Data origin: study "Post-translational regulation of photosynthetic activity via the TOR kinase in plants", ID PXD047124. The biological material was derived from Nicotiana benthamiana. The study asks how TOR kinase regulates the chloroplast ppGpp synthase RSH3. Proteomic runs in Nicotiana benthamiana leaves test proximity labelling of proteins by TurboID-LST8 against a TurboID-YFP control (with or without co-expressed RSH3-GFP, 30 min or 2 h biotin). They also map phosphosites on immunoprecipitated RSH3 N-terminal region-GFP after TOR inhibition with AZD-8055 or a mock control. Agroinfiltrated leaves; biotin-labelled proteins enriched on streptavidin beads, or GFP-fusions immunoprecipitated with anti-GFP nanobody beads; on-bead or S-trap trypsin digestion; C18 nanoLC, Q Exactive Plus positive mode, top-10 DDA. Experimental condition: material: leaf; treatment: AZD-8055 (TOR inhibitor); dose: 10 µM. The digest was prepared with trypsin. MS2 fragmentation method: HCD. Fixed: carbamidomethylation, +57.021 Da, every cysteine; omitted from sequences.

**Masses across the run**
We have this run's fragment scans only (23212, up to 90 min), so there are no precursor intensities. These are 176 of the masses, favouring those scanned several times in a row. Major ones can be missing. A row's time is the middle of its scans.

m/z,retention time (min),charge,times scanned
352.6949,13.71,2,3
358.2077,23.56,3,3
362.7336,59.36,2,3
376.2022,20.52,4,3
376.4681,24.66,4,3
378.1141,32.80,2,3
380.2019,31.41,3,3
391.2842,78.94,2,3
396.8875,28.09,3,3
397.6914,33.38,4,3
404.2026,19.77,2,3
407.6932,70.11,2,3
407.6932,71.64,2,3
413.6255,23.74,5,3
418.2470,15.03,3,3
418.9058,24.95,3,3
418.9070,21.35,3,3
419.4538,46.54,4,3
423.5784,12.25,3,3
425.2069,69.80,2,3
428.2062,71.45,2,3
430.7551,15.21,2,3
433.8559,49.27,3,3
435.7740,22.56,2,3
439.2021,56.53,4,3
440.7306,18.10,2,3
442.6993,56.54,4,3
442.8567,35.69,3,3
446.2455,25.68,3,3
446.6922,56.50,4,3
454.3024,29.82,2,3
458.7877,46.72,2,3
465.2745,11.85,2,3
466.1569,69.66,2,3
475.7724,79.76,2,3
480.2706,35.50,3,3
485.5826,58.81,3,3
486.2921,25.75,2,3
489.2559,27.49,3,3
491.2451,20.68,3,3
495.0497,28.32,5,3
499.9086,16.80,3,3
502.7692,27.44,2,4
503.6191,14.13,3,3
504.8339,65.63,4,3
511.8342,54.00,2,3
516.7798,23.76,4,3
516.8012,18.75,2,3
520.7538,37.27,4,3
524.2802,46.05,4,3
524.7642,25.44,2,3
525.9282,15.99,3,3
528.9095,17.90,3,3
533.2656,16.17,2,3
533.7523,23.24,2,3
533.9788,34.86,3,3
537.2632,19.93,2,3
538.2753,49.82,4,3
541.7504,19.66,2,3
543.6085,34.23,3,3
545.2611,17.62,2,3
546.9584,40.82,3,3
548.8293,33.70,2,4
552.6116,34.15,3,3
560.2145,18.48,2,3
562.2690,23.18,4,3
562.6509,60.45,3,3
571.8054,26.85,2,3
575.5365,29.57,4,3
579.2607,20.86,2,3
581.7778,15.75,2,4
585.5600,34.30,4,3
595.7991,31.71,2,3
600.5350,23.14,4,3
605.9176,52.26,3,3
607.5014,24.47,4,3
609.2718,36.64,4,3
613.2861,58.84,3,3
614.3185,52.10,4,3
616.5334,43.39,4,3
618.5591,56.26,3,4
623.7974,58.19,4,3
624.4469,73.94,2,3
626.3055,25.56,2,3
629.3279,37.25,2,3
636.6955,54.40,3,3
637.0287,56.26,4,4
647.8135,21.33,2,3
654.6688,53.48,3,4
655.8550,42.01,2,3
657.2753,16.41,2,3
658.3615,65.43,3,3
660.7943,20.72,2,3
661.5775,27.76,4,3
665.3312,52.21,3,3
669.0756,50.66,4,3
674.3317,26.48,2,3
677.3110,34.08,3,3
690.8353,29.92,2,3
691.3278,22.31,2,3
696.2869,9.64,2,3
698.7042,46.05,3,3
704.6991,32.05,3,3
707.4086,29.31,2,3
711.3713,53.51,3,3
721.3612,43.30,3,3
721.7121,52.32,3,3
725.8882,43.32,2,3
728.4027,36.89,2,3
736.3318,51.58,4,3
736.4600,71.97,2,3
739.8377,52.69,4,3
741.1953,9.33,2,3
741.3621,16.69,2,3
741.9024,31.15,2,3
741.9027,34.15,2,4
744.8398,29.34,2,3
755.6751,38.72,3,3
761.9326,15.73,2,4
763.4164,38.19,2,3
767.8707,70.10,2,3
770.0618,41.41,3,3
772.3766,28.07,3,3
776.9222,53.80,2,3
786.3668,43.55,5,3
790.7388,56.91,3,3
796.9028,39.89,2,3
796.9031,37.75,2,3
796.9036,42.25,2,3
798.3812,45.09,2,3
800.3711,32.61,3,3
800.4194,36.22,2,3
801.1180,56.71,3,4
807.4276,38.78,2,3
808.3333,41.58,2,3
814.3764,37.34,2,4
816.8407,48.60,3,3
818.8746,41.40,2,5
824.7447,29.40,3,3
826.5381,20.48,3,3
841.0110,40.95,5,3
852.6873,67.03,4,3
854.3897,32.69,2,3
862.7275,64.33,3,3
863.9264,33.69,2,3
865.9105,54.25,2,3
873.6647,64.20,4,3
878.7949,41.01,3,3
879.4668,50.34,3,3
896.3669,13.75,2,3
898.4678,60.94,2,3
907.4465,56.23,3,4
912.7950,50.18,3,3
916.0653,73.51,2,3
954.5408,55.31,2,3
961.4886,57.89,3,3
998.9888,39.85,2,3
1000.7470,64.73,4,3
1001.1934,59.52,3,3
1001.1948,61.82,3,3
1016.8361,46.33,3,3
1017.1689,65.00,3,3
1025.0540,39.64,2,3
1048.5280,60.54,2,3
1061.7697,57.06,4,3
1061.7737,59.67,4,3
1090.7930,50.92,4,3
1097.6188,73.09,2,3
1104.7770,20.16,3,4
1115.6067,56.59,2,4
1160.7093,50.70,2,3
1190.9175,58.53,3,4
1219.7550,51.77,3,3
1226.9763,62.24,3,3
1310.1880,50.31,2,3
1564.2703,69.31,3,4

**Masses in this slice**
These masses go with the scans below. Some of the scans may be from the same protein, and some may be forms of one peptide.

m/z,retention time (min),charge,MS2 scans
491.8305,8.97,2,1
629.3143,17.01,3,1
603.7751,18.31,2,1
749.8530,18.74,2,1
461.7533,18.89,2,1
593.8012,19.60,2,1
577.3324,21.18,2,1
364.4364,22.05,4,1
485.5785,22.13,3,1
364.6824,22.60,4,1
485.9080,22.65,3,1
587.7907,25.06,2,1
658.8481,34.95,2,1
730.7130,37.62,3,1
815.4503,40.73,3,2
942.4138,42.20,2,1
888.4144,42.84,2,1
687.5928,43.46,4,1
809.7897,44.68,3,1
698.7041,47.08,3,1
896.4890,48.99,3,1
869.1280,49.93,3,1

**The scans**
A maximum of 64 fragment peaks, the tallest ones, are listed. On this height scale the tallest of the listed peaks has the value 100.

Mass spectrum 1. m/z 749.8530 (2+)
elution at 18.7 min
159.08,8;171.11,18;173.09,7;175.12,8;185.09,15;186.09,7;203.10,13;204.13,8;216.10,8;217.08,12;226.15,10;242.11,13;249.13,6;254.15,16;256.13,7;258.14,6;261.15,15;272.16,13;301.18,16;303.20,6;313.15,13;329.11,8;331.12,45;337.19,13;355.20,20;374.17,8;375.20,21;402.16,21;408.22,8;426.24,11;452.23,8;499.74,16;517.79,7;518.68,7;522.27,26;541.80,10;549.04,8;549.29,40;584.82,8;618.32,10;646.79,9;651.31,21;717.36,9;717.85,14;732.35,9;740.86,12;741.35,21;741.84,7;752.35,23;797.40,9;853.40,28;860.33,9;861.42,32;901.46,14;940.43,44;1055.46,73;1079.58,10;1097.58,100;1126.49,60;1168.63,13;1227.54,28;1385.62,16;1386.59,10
Fragment annotation:
GT internal 159.08
b2 171.11
TA internal 173.09
TT-H2O internal 185.09
TT internal 203.10
b3-H2O 254.15
y2 261.15
b3 272.16
b4-H2O 355.20
y3 375.20
b5-H2O 426.24
y4 522.27
y5 651.31
p-H2O++ 740.86
p-NH3++ 741.35
y6 752.35
y7 853.40
y8 940.43
y9 1055.46
y10 1126.49
y11 1227.54
y13 1385.62
Assignment: LGTTADSTTEFNNK [high, 99%]

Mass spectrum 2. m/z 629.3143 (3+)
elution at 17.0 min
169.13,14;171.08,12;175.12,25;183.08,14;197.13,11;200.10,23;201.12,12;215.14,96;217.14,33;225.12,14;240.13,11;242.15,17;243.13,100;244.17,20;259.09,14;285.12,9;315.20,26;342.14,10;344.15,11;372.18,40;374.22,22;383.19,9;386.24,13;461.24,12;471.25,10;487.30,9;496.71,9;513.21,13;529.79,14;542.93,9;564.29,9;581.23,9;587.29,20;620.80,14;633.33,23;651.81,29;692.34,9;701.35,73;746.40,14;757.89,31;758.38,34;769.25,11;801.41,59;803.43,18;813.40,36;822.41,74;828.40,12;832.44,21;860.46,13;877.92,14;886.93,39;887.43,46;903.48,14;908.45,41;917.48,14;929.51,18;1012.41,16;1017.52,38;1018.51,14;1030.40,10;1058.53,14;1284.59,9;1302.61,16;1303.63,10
Fragment annotation:
y2-NH3 201.12
a2 215.14
b2-H2O 225.12
b2 243.13
EE internal 259.09
VED internal 344.15
b3 372.18
y4 461.24
y10++ 587.29
y11++ 651.81
y12-H2O++ 692.34
y12++ 701.35
y13++ 757.89
y13++ iso1 758.38
y7 801.41
y14-H2O++ 813.40
y14++ 822.41
b7 828.40
y15-H2O++ 877.92
y15++ 886.93
y15++ iso1 887.43
y8 929.51
y9 1058.53
y11-H2O 1284.59
y11 1302.61
Assignment: IEEIVEDEKPKDENAK [fairly high, 90%]

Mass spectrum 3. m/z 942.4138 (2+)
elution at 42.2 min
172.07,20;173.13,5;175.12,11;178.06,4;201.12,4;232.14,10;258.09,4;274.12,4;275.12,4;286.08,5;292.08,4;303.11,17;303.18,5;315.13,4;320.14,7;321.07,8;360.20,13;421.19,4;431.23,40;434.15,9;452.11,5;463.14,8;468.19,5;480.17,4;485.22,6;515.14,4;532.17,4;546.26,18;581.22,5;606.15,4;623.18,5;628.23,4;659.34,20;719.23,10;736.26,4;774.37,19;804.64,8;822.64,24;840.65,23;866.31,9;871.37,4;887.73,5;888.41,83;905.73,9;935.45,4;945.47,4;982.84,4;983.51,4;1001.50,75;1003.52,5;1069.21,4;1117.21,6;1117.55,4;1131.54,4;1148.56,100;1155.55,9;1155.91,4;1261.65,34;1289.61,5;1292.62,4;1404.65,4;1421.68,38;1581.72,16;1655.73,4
Fragment annotation:
b2 172.07
y1 175.12
y2 232.14
CL internal 274.12
a3 275.12
b3-NH3 286.08
MC internal 292.08
b3 303.11
y3 303.18
DAGA internal 315.13
CC internal 321.07
y4 360.20
CLF internal 421.19
y5 431.23
CCL internal 434.15
MCC internal 452.11
b4 463.14
y6 546.26
CCLF internal 581.22
b5-NH3 606.15
y7 659.34
b6-NH3 719.23
b6 736.26
y8 774.37
y9 888.41
y10 1001.50
y11-NH3 1131.54
y11 1148.56
y12 1261.65
y13-NH3 1404.65
y13 1421.68
y14 1581.72
Assignment: GNMCCLFINDLDAGAGR [high, 99%]

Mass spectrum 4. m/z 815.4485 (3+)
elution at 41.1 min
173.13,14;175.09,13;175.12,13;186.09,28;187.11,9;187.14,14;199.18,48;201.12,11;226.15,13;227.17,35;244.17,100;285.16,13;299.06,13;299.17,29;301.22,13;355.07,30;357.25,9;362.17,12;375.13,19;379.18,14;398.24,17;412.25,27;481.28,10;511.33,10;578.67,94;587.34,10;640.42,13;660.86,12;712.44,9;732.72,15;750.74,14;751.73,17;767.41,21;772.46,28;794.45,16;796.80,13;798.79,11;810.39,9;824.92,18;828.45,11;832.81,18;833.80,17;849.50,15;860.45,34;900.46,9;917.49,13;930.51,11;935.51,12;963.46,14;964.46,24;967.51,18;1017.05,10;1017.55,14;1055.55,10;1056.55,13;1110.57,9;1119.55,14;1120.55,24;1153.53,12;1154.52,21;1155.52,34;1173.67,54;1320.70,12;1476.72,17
Fragment annotation:
a2 199.18
y2-H2O 226.15
b2 227.17
y2 244.17
GQV internal 285.16
LGQ internal 299.17
y3 357.25
LGQV internal 398.24
b4 412.25
b5 511.33
y10++ 587.34
y11++ 660.86
y6 712.44
y14++ 767.41
y15++ 824.92
y16-CH4SO++ 828.45
y7 849.50
y16++ 860.45
y18-CH4SO++ 935.51
y18++ 967.51
y19++ 1017.05
y19++ iso1 1017.55
y10 1173.67
y11 1320.70
Assignment: LLGQVTIAN(deam)GGVM(ox)PNIHQNLLPK [low, 50%]; or ILGQVTIAN(deam)GGVM(ox)PNIHQNLLPK [low, 50%]

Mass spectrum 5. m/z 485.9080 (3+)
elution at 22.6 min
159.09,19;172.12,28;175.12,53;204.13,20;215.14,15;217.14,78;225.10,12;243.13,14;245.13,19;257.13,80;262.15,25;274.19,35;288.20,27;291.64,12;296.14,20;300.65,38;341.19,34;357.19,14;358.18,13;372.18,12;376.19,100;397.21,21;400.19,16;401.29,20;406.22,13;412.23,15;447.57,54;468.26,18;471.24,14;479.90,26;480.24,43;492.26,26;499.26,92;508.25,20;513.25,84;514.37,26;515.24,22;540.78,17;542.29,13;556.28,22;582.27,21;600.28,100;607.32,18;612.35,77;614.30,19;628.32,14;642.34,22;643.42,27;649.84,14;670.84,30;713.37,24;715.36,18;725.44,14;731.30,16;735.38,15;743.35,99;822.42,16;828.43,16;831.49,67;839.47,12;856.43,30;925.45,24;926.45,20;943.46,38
Fragment annotation:
W immonium 159.09
y1 175.12
EL-CO internal 215.14
SH internal 225.10
EL internal 243.13
y4++ 257.13
y2 262.15
y5-H2O++ 291.64
y5++ 300.65
y6++ 357.19
y3-H2O 358.18
b6++ 372.18
y3 376.19
y11+++ 447.57
y8++ 471.24
p-H2O+++ 479.90
p-NH3+++ 480.24
y4 513.25
b4 515.24
y9-NH3++ 540.78
y5-H2O 582.27
y5 600.28
b5 614.30
y10++ 642.34
y11++ 670.84
y6 713.37
a6 715.36
b6 743.35
b7 856.43
b8-H2O 925.45
b8 943.46
Assignment: N(deam)GWRVELSHNSR [high, 99%]

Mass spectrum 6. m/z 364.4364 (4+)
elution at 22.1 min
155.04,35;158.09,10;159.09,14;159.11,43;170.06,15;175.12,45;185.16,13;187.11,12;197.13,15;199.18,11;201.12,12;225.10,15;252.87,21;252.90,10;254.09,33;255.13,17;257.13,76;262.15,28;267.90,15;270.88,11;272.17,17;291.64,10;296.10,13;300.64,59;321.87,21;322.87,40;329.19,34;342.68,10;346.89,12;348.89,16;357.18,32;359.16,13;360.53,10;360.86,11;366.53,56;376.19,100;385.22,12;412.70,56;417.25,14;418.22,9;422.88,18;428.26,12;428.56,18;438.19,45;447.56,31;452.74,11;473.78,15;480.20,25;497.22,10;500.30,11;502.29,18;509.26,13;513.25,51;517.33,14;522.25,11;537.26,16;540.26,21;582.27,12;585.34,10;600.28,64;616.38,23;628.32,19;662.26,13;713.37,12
Relative to scan 5, the neutral mass is about 0.99 Da lighter. Shared peaks include scan 5's y3, y4, y4++, y5, y5++, y6, y6++ and y11+++.
Fragment annotation:
b2-NH3 155.04
y1-NH3 158.09
W immonium 159.09
y1 175.12
LS internal 201.12
SH internal 225.10
y4++ 257.13
y2 262.15
y5-H2O++ 291.64
y5++ 300.64
y6++ 357.18
y3-NH3 359.16
y9+++ 366.53
y3 376.19
RVE internal 385.22
y7-H2O++ 412.70
y10+++ 428.56
y11+++ 447.56
b4-NH3 497.22
y4 513.25
y5-H2O 582.27
y5 600.28
y6 713.37
Assignment: NGWRVELSHNSR [high, 99%]

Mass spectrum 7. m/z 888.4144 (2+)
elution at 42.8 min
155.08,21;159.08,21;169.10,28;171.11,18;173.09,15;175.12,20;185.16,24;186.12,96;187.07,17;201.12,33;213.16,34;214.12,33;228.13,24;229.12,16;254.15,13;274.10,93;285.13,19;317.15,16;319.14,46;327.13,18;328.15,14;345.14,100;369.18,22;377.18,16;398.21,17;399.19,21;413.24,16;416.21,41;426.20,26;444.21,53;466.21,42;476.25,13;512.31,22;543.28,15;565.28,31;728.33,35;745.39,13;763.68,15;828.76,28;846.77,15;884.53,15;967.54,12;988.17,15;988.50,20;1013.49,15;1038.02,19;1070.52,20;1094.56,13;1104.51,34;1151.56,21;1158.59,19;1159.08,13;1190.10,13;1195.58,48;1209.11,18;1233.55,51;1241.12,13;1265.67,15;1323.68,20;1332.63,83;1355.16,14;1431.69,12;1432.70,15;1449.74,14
Fragment annotation:
b2 159.08
b3 274.10
a4 317.15
y2 319.14
b4-H2O 327.13
b4 345.14
YNV internal 377.18
a5 416.21
b5-H2O 426.20
b5 444.21
y3 466.21
NVYV internal 476.25
b6 543.28
y4 565.28
y5 728.33
y8 1104.51
y9 1233.55
y10 1332.63
y11 1431.69
y11 iso1 1432.70
Assignment: TGDAVVEYNVYVFHY [high, 99%]

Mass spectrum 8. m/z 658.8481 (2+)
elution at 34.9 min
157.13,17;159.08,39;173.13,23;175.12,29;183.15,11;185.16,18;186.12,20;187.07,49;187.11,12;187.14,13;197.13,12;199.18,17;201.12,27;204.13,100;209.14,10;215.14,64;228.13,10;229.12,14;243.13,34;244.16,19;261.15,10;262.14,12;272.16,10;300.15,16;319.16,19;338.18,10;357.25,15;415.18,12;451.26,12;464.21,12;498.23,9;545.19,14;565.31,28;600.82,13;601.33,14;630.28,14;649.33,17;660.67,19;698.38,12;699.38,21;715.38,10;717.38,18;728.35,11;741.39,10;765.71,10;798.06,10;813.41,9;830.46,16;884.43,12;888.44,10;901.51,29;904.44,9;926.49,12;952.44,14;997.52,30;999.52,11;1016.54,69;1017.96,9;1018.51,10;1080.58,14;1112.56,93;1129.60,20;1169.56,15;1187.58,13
Fragment annotation:
a2 159.08
y2-H2O 186.12
b2 187.07
y2-NH3 187.11
LD-CO internal 201.12
y2 204.13
EL-CO internal 215.14
LD internal 229.12
EL internal 243.13
a3 272.16
b3 300.15
y3 319.16
b4 415.18
y8++ 451.26
y10++ 565.31
y11++ 600.82
p-H2O++ 649.33
y6-H2O 699.38
y6 717.38
y7 830.46
b8 884.43
y8 901.51
b9 997.52
y9-NH3 999.52
y9 1016.54
b10 1112.56
y10 1129.60
b11 1169.56
Assignment: DALDAIRELDGK at M+1 [high, 99%]

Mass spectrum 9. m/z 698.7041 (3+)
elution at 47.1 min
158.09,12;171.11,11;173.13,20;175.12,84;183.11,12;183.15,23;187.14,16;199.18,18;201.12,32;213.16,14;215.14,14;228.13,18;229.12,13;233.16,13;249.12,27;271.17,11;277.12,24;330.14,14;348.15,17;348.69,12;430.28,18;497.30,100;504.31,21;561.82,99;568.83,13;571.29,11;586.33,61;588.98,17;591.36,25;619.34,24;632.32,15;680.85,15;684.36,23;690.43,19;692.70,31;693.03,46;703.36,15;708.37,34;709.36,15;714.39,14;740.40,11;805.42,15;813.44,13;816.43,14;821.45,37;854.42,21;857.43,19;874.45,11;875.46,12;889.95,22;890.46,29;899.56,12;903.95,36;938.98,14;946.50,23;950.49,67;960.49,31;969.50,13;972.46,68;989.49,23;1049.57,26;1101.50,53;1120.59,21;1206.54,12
Fragment annotation:
y1-NH3 158.09
a2 173.13
y1 175.12
b2-H2O 183.11
b2 201.12
VI internal 213.16
EF-CO internal 249.12
y2-NH3 271.17
EF internal 277.12
y8++ 497.30
y9++ 561.82
y14+++ 588.98
y5 591.36
y10++ 619.34
y6 690.43
p-H2O+++ 692.70
p-NH3+++ 693.03
y12++ 740.40
b14++ 854.42
b7 857.43
y14-NH3++ 874.45
b15++ 903.95
y15-NH3++ 938.98
b16++ 960.49
b8 972.46
y16-NH3++ 989.49
b9 1101.50
Assignment: VTERELEDEFRVFGVIR [high, 99%]

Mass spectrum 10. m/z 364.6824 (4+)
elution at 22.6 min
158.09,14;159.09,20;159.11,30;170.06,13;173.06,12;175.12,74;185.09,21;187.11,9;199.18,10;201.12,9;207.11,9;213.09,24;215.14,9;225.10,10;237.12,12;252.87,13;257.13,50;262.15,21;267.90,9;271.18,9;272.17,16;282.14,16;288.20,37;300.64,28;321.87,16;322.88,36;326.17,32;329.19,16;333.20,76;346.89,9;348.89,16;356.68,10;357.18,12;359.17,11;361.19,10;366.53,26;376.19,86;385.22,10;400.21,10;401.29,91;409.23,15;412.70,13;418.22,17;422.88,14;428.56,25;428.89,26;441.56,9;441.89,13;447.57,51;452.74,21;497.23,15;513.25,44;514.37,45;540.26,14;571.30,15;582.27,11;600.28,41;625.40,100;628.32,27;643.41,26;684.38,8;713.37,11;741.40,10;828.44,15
Same neutral mass as scan 5, in a different charge state and at about the same time. Recurring here: that scan's y3, y4, y4++, y5, y5++, y6, y6++ and y11+++.
Fragment annotation:
y1-NH3 158.09
W immonium 159.09
b2 173.06
y1 175.12
y4++ 257.13
y2 262.15
y5++ 300.64
y6++ 357.18
y3-NH3 359.17
y9+++ 366.53
y3 376.19
RVE internal 385.22
GWR internal 400.21
y7-H2O++ 412.70
y10+++ 428.56
y10+++ iso1 428.89
y11+++ 447.57
b4-H2O 497.23
y4 513.25
WRVE internal 571.30
y5-H2O 582.27
y5 600.28
y6 713.37
Assignment: N(deam)GWRVELSHNSR [fairly high, 95%]

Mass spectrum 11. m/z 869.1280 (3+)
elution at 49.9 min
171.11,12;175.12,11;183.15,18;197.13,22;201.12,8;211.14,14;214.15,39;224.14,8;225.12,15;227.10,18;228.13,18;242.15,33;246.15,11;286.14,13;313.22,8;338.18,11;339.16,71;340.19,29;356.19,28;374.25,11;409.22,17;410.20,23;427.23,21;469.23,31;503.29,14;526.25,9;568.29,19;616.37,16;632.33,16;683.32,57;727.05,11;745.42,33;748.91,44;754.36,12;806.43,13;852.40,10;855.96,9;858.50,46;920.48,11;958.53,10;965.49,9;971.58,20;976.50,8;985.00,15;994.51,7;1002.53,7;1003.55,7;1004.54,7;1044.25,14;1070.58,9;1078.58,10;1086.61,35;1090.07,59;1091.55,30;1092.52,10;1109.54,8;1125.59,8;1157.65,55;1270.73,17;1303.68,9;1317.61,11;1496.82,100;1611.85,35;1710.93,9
Fragment annotation:
y1 175.12
PL-CO internal 183.15
PL internal 211.14
a2 214.15
b2-H2O 224.14
b2-NH3 225.12
PE internal 227.10
LN internal 228.13
b2 242.15
y2 246.15
b3-H2O 338.18
b3-NH3 339.16
b3 356.19
y3 374.25
b4-H2O 409.22
b4-NH3 410.20
b4 427.23
PLEE internal 469.23
y4 503.29
PEIAD internal 526.25
PLEEV internal 568.29
y5 616.37
PLEEVD internal 683.32
y6 745.42
y13++ 748.91
y14++ 806.43
y15++ 855.96
y7 858.50
y16++ 920.48
y8 971.58
b9-H2O 976.50
y17++ 985.00
b9 994.51
y9 1086.61
y19++ 1090.07
b10 1109.54
y20++ 1125.59
y10 1157.65
y11 1270.73
b12-H2O 1317.61
y13 1496.82
y14 1611.85
y15 1710.93
Assignment: QLNAPLEEVDPEIADIIELEKAR [high, 99%]

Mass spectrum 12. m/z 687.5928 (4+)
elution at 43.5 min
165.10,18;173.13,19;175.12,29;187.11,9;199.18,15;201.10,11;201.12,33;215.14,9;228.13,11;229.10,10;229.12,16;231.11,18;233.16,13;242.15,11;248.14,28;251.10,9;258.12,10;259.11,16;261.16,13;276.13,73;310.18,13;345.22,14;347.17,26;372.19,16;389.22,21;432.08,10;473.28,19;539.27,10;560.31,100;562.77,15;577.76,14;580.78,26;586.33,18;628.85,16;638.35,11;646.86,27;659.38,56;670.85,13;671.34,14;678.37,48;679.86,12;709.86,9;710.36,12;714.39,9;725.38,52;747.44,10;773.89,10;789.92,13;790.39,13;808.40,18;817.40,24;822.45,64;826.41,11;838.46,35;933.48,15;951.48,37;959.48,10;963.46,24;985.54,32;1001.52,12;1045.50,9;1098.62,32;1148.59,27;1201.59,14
Fragment annotation:
y1 175.12
VS internal 187.11
LQ internal 242.15
a2 248.14
SY internal 251.10
b2-H2O 258.12
b2-NH3 259.11
b2 276.13
y3 345.22
b3 347.17
y4 473.28
y5 560.31
y6 659.38
b14++ 709.86
b14++ iso1 710.36
b15++ 773.89
b16-H2O++ 808.40
b16++ 817.40
y7 822.45
y8-H2O 933.48
y8 951.48
b18++ 963.46
Assignment: FQAPTGTGTHHAVLQSYEYVSQGLR [high, 99%]

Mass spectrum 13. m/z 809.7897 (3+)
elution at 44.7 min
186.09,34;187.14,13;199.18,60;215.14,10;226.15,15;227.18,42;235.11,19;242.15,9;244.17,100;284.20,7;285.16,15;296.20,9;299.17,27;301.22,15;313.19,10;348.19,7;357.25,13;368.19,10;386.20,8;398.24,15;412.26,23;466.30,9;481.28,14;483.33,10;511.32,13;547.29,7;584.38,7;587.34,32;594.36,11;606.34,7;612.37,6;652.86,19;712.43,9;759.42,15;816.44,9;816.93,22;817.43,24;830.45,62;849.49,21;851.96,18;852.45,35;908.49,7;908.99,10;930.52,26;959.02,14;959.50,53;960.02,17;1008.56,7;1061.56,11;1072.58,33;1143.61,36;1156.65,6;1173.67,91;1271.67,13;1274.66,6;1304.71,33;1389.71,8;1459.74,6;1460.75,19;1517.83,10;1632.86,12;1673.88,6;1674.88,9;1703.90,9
Fragment annotation:
GQ internal 186.09
TI-CO internal 187.14
a2 199.18
TI internal 215.14
y2-H2O 226.15
b2 227.18
y2 244.17
b3 284.20
GQV internal 285.16
LGQ internal 299.17
y3 357.25
GQVT internal 386.20
LGQV internal 398.24
b4 412.26
a5 483.33
b5 511.32
y5 584.38
y10++ 587.34
b6-H2O 594.36
b6 612.37
y11++ 652.86
y6 712.43
y14++ 759.42
y15++ 816.44
y7 849.49
y16++ 851.96
y16++ iso1 852.45
y17++ 908.49
y17++ iso1 908.99
y18++ 959.02
y19++ 1008.56
y20++ 1072.58
y10-NH3 1156.65
y10 1173.67
y11 1304.71
y14 1517.83
Assignment: LLGQVTIANGGVMPNIHQNLLPK [low, 50%]; or ILGQVTIANGGVMPNIHQNLLPK [low, 50%]

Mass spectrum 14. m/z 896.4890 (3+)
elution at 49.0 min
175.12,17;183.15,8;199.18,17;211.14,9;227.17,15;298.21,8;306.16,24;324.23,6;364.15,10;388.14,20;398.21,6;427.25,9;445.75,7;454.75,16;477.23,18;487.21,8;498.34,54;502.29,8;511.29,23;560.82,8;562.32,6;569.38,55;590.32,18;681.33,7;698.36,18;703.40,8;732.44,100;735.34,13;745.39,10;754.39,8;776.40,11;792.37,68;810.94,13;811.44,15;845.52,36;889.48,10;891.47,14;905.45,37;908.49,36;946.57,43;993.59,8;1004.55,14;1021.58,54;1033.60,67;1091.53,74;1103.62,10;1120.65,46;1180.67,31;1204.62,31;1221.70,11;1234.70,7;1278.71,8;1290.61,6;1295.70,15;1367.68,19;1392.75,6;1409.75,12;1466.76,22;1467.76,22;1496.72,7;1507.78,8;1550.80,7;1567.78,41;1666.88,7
Fragment annotation:
y1 175.12
PI-CO internal 183.15
II-CO internal 199.18
PI internal 211.14
II internal 227.17
PII internal 324.23
TGND internal 388.14
b7++ 398.21
b8-H2O++ 445.75
b8++ 454.75
y4 498.34
b9-H2O++ 502.29
b9++ 511.29
b10++ 560.82
y5 569.38
b6-NH3 681.33
b6 698.36
y6 732.44
b14-H2O++ 745.39
b14++ 754.39
y7 845.52
b8-NH3 891.47
b8 908.49
y8 946.57
a9 993.59
b9-NH3 1004.55
b9 1021.58
y9 1033.60
b10-NH3 1103.62
b10 1120.65
y10 1180.67
b11 1221.70
b12 1278.71
y11 1295.70
b13 1392.75
y12 1409.75
y13 1466.76
y13 iso1 1467.76
b14 1507.78
y15 1666.88
Assignment: QENARVPIIVTGNDFSTLYAPLIR [high, 99%]

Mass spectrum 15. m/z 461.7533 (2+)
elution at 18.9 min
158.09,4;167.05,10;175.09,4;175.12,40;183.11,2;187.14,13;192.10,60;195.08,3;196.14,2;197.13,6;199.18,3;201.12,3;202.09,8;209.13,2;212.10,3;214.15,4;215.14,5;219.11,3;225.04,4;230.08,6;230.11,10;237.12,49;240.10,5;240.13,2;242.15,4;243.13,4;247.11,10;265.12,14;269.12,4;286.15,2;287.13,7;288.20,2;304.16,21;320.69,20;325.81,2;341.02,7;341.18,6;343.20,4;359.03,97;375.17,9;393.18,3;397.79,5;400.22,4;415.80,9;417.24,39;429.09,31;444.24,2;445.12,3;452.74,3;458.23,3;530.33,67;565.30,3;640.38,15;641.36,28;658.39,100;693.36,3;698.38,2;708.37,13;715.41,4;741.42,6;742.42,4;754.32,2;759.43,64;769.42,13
Fragment annotation:
y1-NH3 158.09
y1 175.12
TQ-H2O internal 212.10
QI-CO internal 214.15
IE-CO internal 215.14
TQ internal 230.11
a2 237.12
QI internal 242.15
IE internal 243.13
b2-H2O 247.11
b2 265.12
y2 288.20
y5-H2O++ 320.69
TQI internal 343.20
b3-H2O 375.17
b3 393.18
y3-NH3 400.22
y3 417.24
p-H2O++ 452.74
y4 530.33
y5-H2O 640.38
y5-NH3 641.36
y5 658.39
y6-H2O 741.42
y6 759.43
Assignment: YTQIELR [medium, 75%]; or other [very low, 25%]

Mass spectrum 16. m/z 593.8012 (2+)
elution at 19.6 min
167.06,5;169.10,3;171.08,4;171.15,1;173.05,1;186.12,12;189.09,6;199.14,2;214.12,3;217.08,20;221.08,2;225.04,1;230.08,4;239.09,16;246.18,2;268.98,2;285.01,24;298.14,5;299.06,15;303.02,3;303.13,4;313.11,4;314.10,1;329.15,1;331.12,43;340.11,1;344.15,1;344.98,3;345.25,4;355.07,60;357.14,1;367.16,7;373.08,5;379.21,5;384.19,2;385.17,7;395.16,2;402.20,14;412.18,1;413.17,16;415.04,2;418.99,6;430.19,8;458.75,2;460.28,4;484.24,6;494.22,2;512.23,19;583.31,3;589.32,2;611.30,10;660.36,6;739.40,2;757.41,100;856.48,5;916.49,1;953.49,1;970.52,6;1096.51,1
Fragment annotation:
PA internal 169.10
VV-CO internal 171.15
NV-CO internal 186.12
a2 189.09
VV internal 199.14
NV internal 214.12
b2 217.08
DN internal 230.08
y2 246.18
PAE internal 298.14
a3 303.13
b3-H2O 313.11
b3-NH3 314.10
DNV internal 329.15
b3 331.12
EDV internal 344.15
y3 345.25
y7++ 379.21
a4 402.20
b4-H2O 412.18
b4-NH3 413.17
b4 430.19
y4 460.28
PAEDV internal 512.23
y5 589.32
PAEDVV internal 611.30
y6 660.36
y7-H2O 739.40
y7 757.41
y8 856.48
y9-NH3 953.49
y9 970.52
Assignment: TDNVPAEDVVK [high, 99%]

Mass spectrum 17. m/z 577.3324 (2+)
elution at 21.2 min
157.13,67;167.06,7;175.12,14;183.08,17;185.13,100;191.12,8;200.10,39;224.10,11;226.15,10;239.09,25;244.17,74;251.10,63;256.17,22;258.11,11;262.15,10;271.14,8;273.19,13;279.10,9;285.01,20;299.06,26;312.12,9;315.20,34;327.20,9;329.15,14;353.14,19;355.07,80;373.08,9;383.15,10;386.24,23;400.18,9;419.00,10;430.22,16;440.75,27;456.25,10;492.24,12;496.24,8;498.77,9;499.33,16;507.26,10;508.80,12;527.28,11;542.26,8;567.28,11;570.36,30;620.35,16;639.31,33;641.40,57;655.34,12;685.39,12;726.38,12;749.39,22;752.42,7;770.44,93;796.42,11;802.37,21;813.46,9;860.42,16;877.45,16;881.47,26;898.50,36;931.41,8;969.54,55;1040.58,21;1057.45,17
Fragment annotation:
a2 157.13
b2 185.13
AQ internal 200.10
y2-H2O 226.15
y2 244.17
b3 256.17
QE internal 258.11
AAQ internal 271.14
y3 315.20
AALA internal 327.20
AQE internal 329.15
y4 386.24
AAQE internal 400.18
y9-H2O++ 440.75
b5-NH3 496.24
b6-NH3 567.28
y6 570.36
y7 641.40
b7 655.34
y8-H2O 752.42
y8 770.44
y9-NH3 881.47
y9 898.50
y10 969.54
y11 1040.58
Assignment: LAAQEAALAAPK [high, 99%]
Probably co-isolated: DYQELM(ox)NVK (2+), giving b2 279.10, y4 507.26, y5 620.35, y6 749.39, y7 877.45

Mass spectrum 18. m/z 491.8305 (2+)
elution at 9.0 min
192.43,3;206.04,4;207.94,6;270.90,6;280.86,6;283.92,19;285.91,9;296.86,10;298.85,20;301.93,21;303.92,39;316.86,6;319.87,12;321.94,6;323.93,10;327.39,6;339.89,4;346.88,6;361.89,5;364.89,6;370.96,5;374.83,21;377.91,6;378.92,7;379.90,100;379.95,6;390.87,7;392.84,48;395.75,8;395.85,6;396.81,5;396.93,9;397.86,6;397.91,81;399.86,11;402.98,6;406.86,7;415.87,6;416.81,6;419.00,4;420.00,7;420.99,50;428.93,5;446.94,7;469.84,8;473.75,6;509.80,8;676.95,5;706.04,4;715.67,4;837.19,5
Fragment annotation: no assignments
Assignment: no peptide assigned

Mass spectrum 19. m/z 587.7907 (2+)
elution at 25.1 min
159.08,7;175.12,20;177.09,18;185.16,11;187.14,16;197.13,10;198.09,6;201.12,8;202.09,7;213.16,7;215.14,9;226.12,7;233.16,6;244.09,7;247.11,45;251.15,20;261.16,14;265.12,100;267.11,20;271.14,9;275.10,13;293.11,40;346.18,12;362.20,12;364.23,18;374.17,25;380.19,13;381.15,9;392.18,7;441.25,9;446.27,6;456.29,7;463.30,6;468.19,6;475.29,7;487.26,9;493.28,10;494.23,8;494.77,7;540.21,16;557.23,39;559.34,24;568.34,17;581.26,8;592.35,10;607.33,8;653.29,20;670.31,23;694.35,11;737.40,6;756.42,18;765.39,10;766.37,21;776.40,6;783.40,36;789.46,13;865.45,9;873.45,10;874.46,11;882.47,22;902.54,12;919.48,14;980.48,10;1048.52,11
Fragment annotation:
y2-H2O 159.08
y2 177.09
VL-CO internal 185.16
VL internal 213.16
EN internal 244.09
LH internal 251.15
a2 265.12
HE internal 267.11
b2-H2O 275.10
b2 293.11
LLH internal 364.23
b3-H2O 374.17
LHE internal 380.19
HEN internal 381.15
b3 392.18
VLLH internal 463.30
HENS internal 468.19
b4-H2O 487.26
LLHE internal 493.28
y5-NH3 540.21
y5 557.23
y6-NH3 653.29
y6 670.31
b6-H2O 737.40
y7-H2O 765.39
y7-NH3 766.37
y7 783.40
y8-NH3 865.45
y8 882.47
b8-H2O 980.48
Assignment: EYVLLHENSA [high, 99%]

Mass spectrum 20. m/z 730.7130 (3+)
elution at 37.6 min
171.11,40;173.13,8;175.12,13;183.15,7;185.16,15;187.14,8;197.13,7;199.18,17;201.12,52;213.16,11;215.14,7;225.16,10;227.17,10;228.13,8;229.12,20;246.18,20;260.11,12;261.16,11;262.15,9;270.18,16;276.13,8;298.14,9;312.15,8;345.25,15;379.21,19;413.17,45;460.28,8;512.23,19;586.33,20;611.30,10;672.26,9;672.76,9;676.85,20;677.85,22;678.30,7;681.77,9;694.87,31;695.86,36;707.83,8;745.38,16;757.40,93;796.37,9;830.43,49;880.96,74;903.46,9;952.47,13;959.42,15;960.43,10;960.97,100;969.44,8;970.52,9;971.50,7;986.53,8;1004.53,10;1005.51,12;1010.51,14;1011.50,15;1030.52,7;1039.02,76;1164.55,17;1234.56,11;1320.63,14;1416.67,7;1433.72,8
Compared with scan 16, the neutral mass is about 1003.53 Da heavier. The peaks in common include that scan's y2, y3, y4, y7, y7++ and y9. Shifted by that mass: that scan's b4 to 1433.72 (b13 here).
Fragment annotation:
b2 171.11
y3++ 173.13
VP internal 197.13
y2 246.18
VC internal 260.11
IF internal 261.16
b3 270.18
PAE internal 298.14
y3 345.25
y7++ 379.21
PAED internal 413.17
y4 460.28
PAEDV internal 512.23
PAEDVV internal 611.30
y13++ 745.38
y7 757.40
y15++ 830.43
y16++ 880.96
y17-NH3++ 952.47
y17++ 960.97
y9 970.52
b9-H2O 986.53
b9 1004.53
y18++ 1010.51
y19++ 1039.02
b13-NH3 1416.67
b13 1433.72
Assignment: IGVCTGIFRTDNVPAEDVVK [high, 99%]

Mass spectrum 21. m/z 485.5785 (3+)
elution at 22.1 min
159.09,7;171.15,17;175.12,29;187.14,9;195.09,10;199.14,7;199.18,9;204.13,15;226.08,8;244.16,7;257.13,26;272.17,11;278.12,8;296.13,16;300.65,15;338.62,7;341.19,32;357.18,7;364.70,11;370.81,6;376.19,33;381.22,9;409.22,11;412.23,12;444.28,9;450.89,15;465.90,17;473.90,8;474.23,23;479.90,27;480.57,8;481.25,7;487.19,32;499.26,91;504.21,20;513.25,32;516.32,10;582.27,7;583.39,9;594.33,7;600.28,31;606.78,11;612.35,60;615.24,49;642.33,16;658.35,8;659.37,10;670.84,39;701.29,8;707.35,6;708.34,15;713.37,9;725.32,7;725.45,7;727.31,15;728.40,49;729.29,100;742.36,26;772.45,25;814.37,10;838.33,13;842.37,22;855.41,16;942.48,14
Same neutral mass as scan 6, at another charge and at about the same time. Shared peaks include that scan's y1, y3, y4, y4++, y5, y5++, y6 and y6++.
Fragment annotation:
W immonium 159.09
y1 175.12
y4++ 257.13
y5++ 300.65
y6++ 357.18
y3 376.19
p-NH3+++ 479.90
y4 513.25
y5-H2O 582.27
y5 600.28
y10++ 642.33
y11++ 670.84
y6 713.37
b6 742.36
b8 942.48
Assignment: NGWRVELSHNSR [high, 99%]

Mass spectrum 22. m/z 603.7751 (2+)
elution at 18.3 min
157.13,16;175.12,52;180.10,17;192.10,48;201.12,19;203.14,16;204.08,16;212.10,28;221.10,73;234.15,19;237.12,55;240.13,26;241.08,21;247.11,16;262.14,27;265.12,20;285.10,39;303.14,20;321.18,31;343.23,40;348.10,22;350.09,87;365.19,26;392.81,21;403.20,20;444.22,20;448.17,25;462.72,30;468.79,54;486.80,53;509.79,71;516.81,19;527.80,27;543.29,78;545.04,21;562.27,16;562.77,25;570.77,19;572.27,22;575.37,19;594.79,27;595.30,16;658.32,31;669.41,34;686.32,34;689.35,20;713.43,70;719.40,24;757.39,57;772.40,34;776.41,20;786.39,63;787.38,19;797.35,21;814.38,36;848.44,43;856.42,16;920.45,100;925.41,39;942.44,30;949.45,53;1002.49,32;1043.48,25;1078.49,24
Fragment annotation:
a2 237.12
b2-H2O 247.11
y2 262.14
b2 265.12
y7-H2O++ 462.72
y4 572.27
y5 686.32
y6-NH3 797.35
y6 814.38
y7-NH3 925.41
y7 942.44
y8 1043.48
Assignment: YTQQNFYDK [high, 99%]

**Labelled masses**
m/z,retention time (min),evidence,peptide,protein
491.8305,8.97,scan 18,not assigned,-
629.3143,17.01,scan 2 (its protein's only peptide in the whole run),IEEIVEDEKPKDENAK,peptidylprolyl isomerase (A0A1U7YQ65) (rests on one peptide)
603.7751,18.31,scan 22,YTQQNFYDK,Nucleolar GTP-binding protein 1 (A0A1U7YU96)
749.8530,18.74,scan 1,LGTTADSTTEFNNK,Uncharacterized protein LOC107793165 (A0A1S4A2X0)
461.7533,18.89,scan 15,YTQIELR (uncertain),-
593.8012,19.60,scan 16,TDNVPAEDVVK,"Ribulose bisphosphate carboxylase/oxygenase activase 1, chloroplastic (Q40460)"
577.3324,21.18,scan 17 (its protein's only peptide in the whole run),LAAQEAALAAPK,Uncharacterized protein LOC104234327 (A0A1U7XI84) (rests on one peptide)
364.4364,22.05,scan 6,NGWRVELSHNSR,Serine/arginine-rich splicing factor RSZ22A isoform X1 (A0A1U7WZE9)
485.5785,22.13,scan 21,NGWRVELSHNSR,Serine/arginine-rich splicing factor RSZ22A isoform X1 (A0A1U7WZE9)
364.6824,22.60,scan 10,N(deam)GWRVELSHNSR,Serine/arginine-rich splicing factor RSZ22A isoform X1 (A0A1U7WZE9)
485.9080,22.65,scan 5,N(deam)GWRVELSHNSR,Serine/arginine-rich splicing factor RSZ22A isoform X1 (A0A1U7WZE9)
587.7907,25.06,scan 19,EYVLLHENSA,FHA domain-containing protein DDL isoform X1 (A0A1U7YA21)
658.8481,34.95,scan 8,DALDAIRELDGK at M+1,a variant or close relative of Serine/arginine-rich splicing factor RSZ22A isoform X1 (A0A1U7WZE9)
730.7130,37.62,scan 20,IGVCTGIFRTDNVPAEDVVK,"Ribulose bisphosphate carboxylase/oxygenase activase 1, chloroplastic (Q40460)"
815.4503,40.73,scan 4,LLGQVTIAN(deam)GGVM(ox)PNIHQNLLPK (I or L uncertain),Histone H2A (A0A1U7WUM8)
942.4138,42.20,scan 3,GNMCCLFINDLDAGAGR,"Ribulose bisphosphate carboxylase/oxygenase activase 1, chloroplastic (Q40460)"
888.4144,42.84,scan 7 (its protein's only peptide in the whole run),TGDAVVEYNVYVFHY,Dirigent protein (A0A1U7W6X2) (rests on one peptide)
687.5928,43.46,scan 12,FQAPTGTGTHHAVLQSYEYVSQGLR,"Ribulose bisphosphate carboxylase/oxygenase activase 1, chloroplastic (Q40460) (or a close relative)"
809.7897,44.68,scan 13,LLGQVTIANGGVMPNIHQNLLPK (I or L uncertain),Histone H2A (A0A1U7WUM8)
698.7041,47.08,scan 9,VTERELEDEFRVFGVIR,Serine/arginine-rich splicing factor RSZ22A isoform X1 (A0A1U7WZE9)
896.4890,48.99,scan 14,QENARVPIIVTGNDFSTLYAPLIR,"Ribulose bisphosphate carboxylase/oxygenase activase 1, chloroplastic (Q40460) (or a close relative)"
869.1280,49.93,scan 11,QLNAPLEEVDPEIADIIELEKAR,Serine hydroxymethyltransferase (A0A1U7YG19)

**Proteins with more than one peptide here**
- Scans 3, 12, 14, 16 and 20: 5 peptides of Ribulose bisphosphate carboxylase/oxygenase activase 1, chloroplastic (Q40460, Nicotiana tabacum). These scans cover residues 100-124, 224-240, 277-300 and 317-336 of its 442 residues. 2 of the peptides could also come from a close relative.
- Scans 5, 6, 8, 9, 10 and 21: 3 peptides of Serine/arginine-rich splicing factor RSZ22A isoform X1 (LOC104229117, A0A1U7WZE9, Nicotiana sylvestris) or of its close relatives.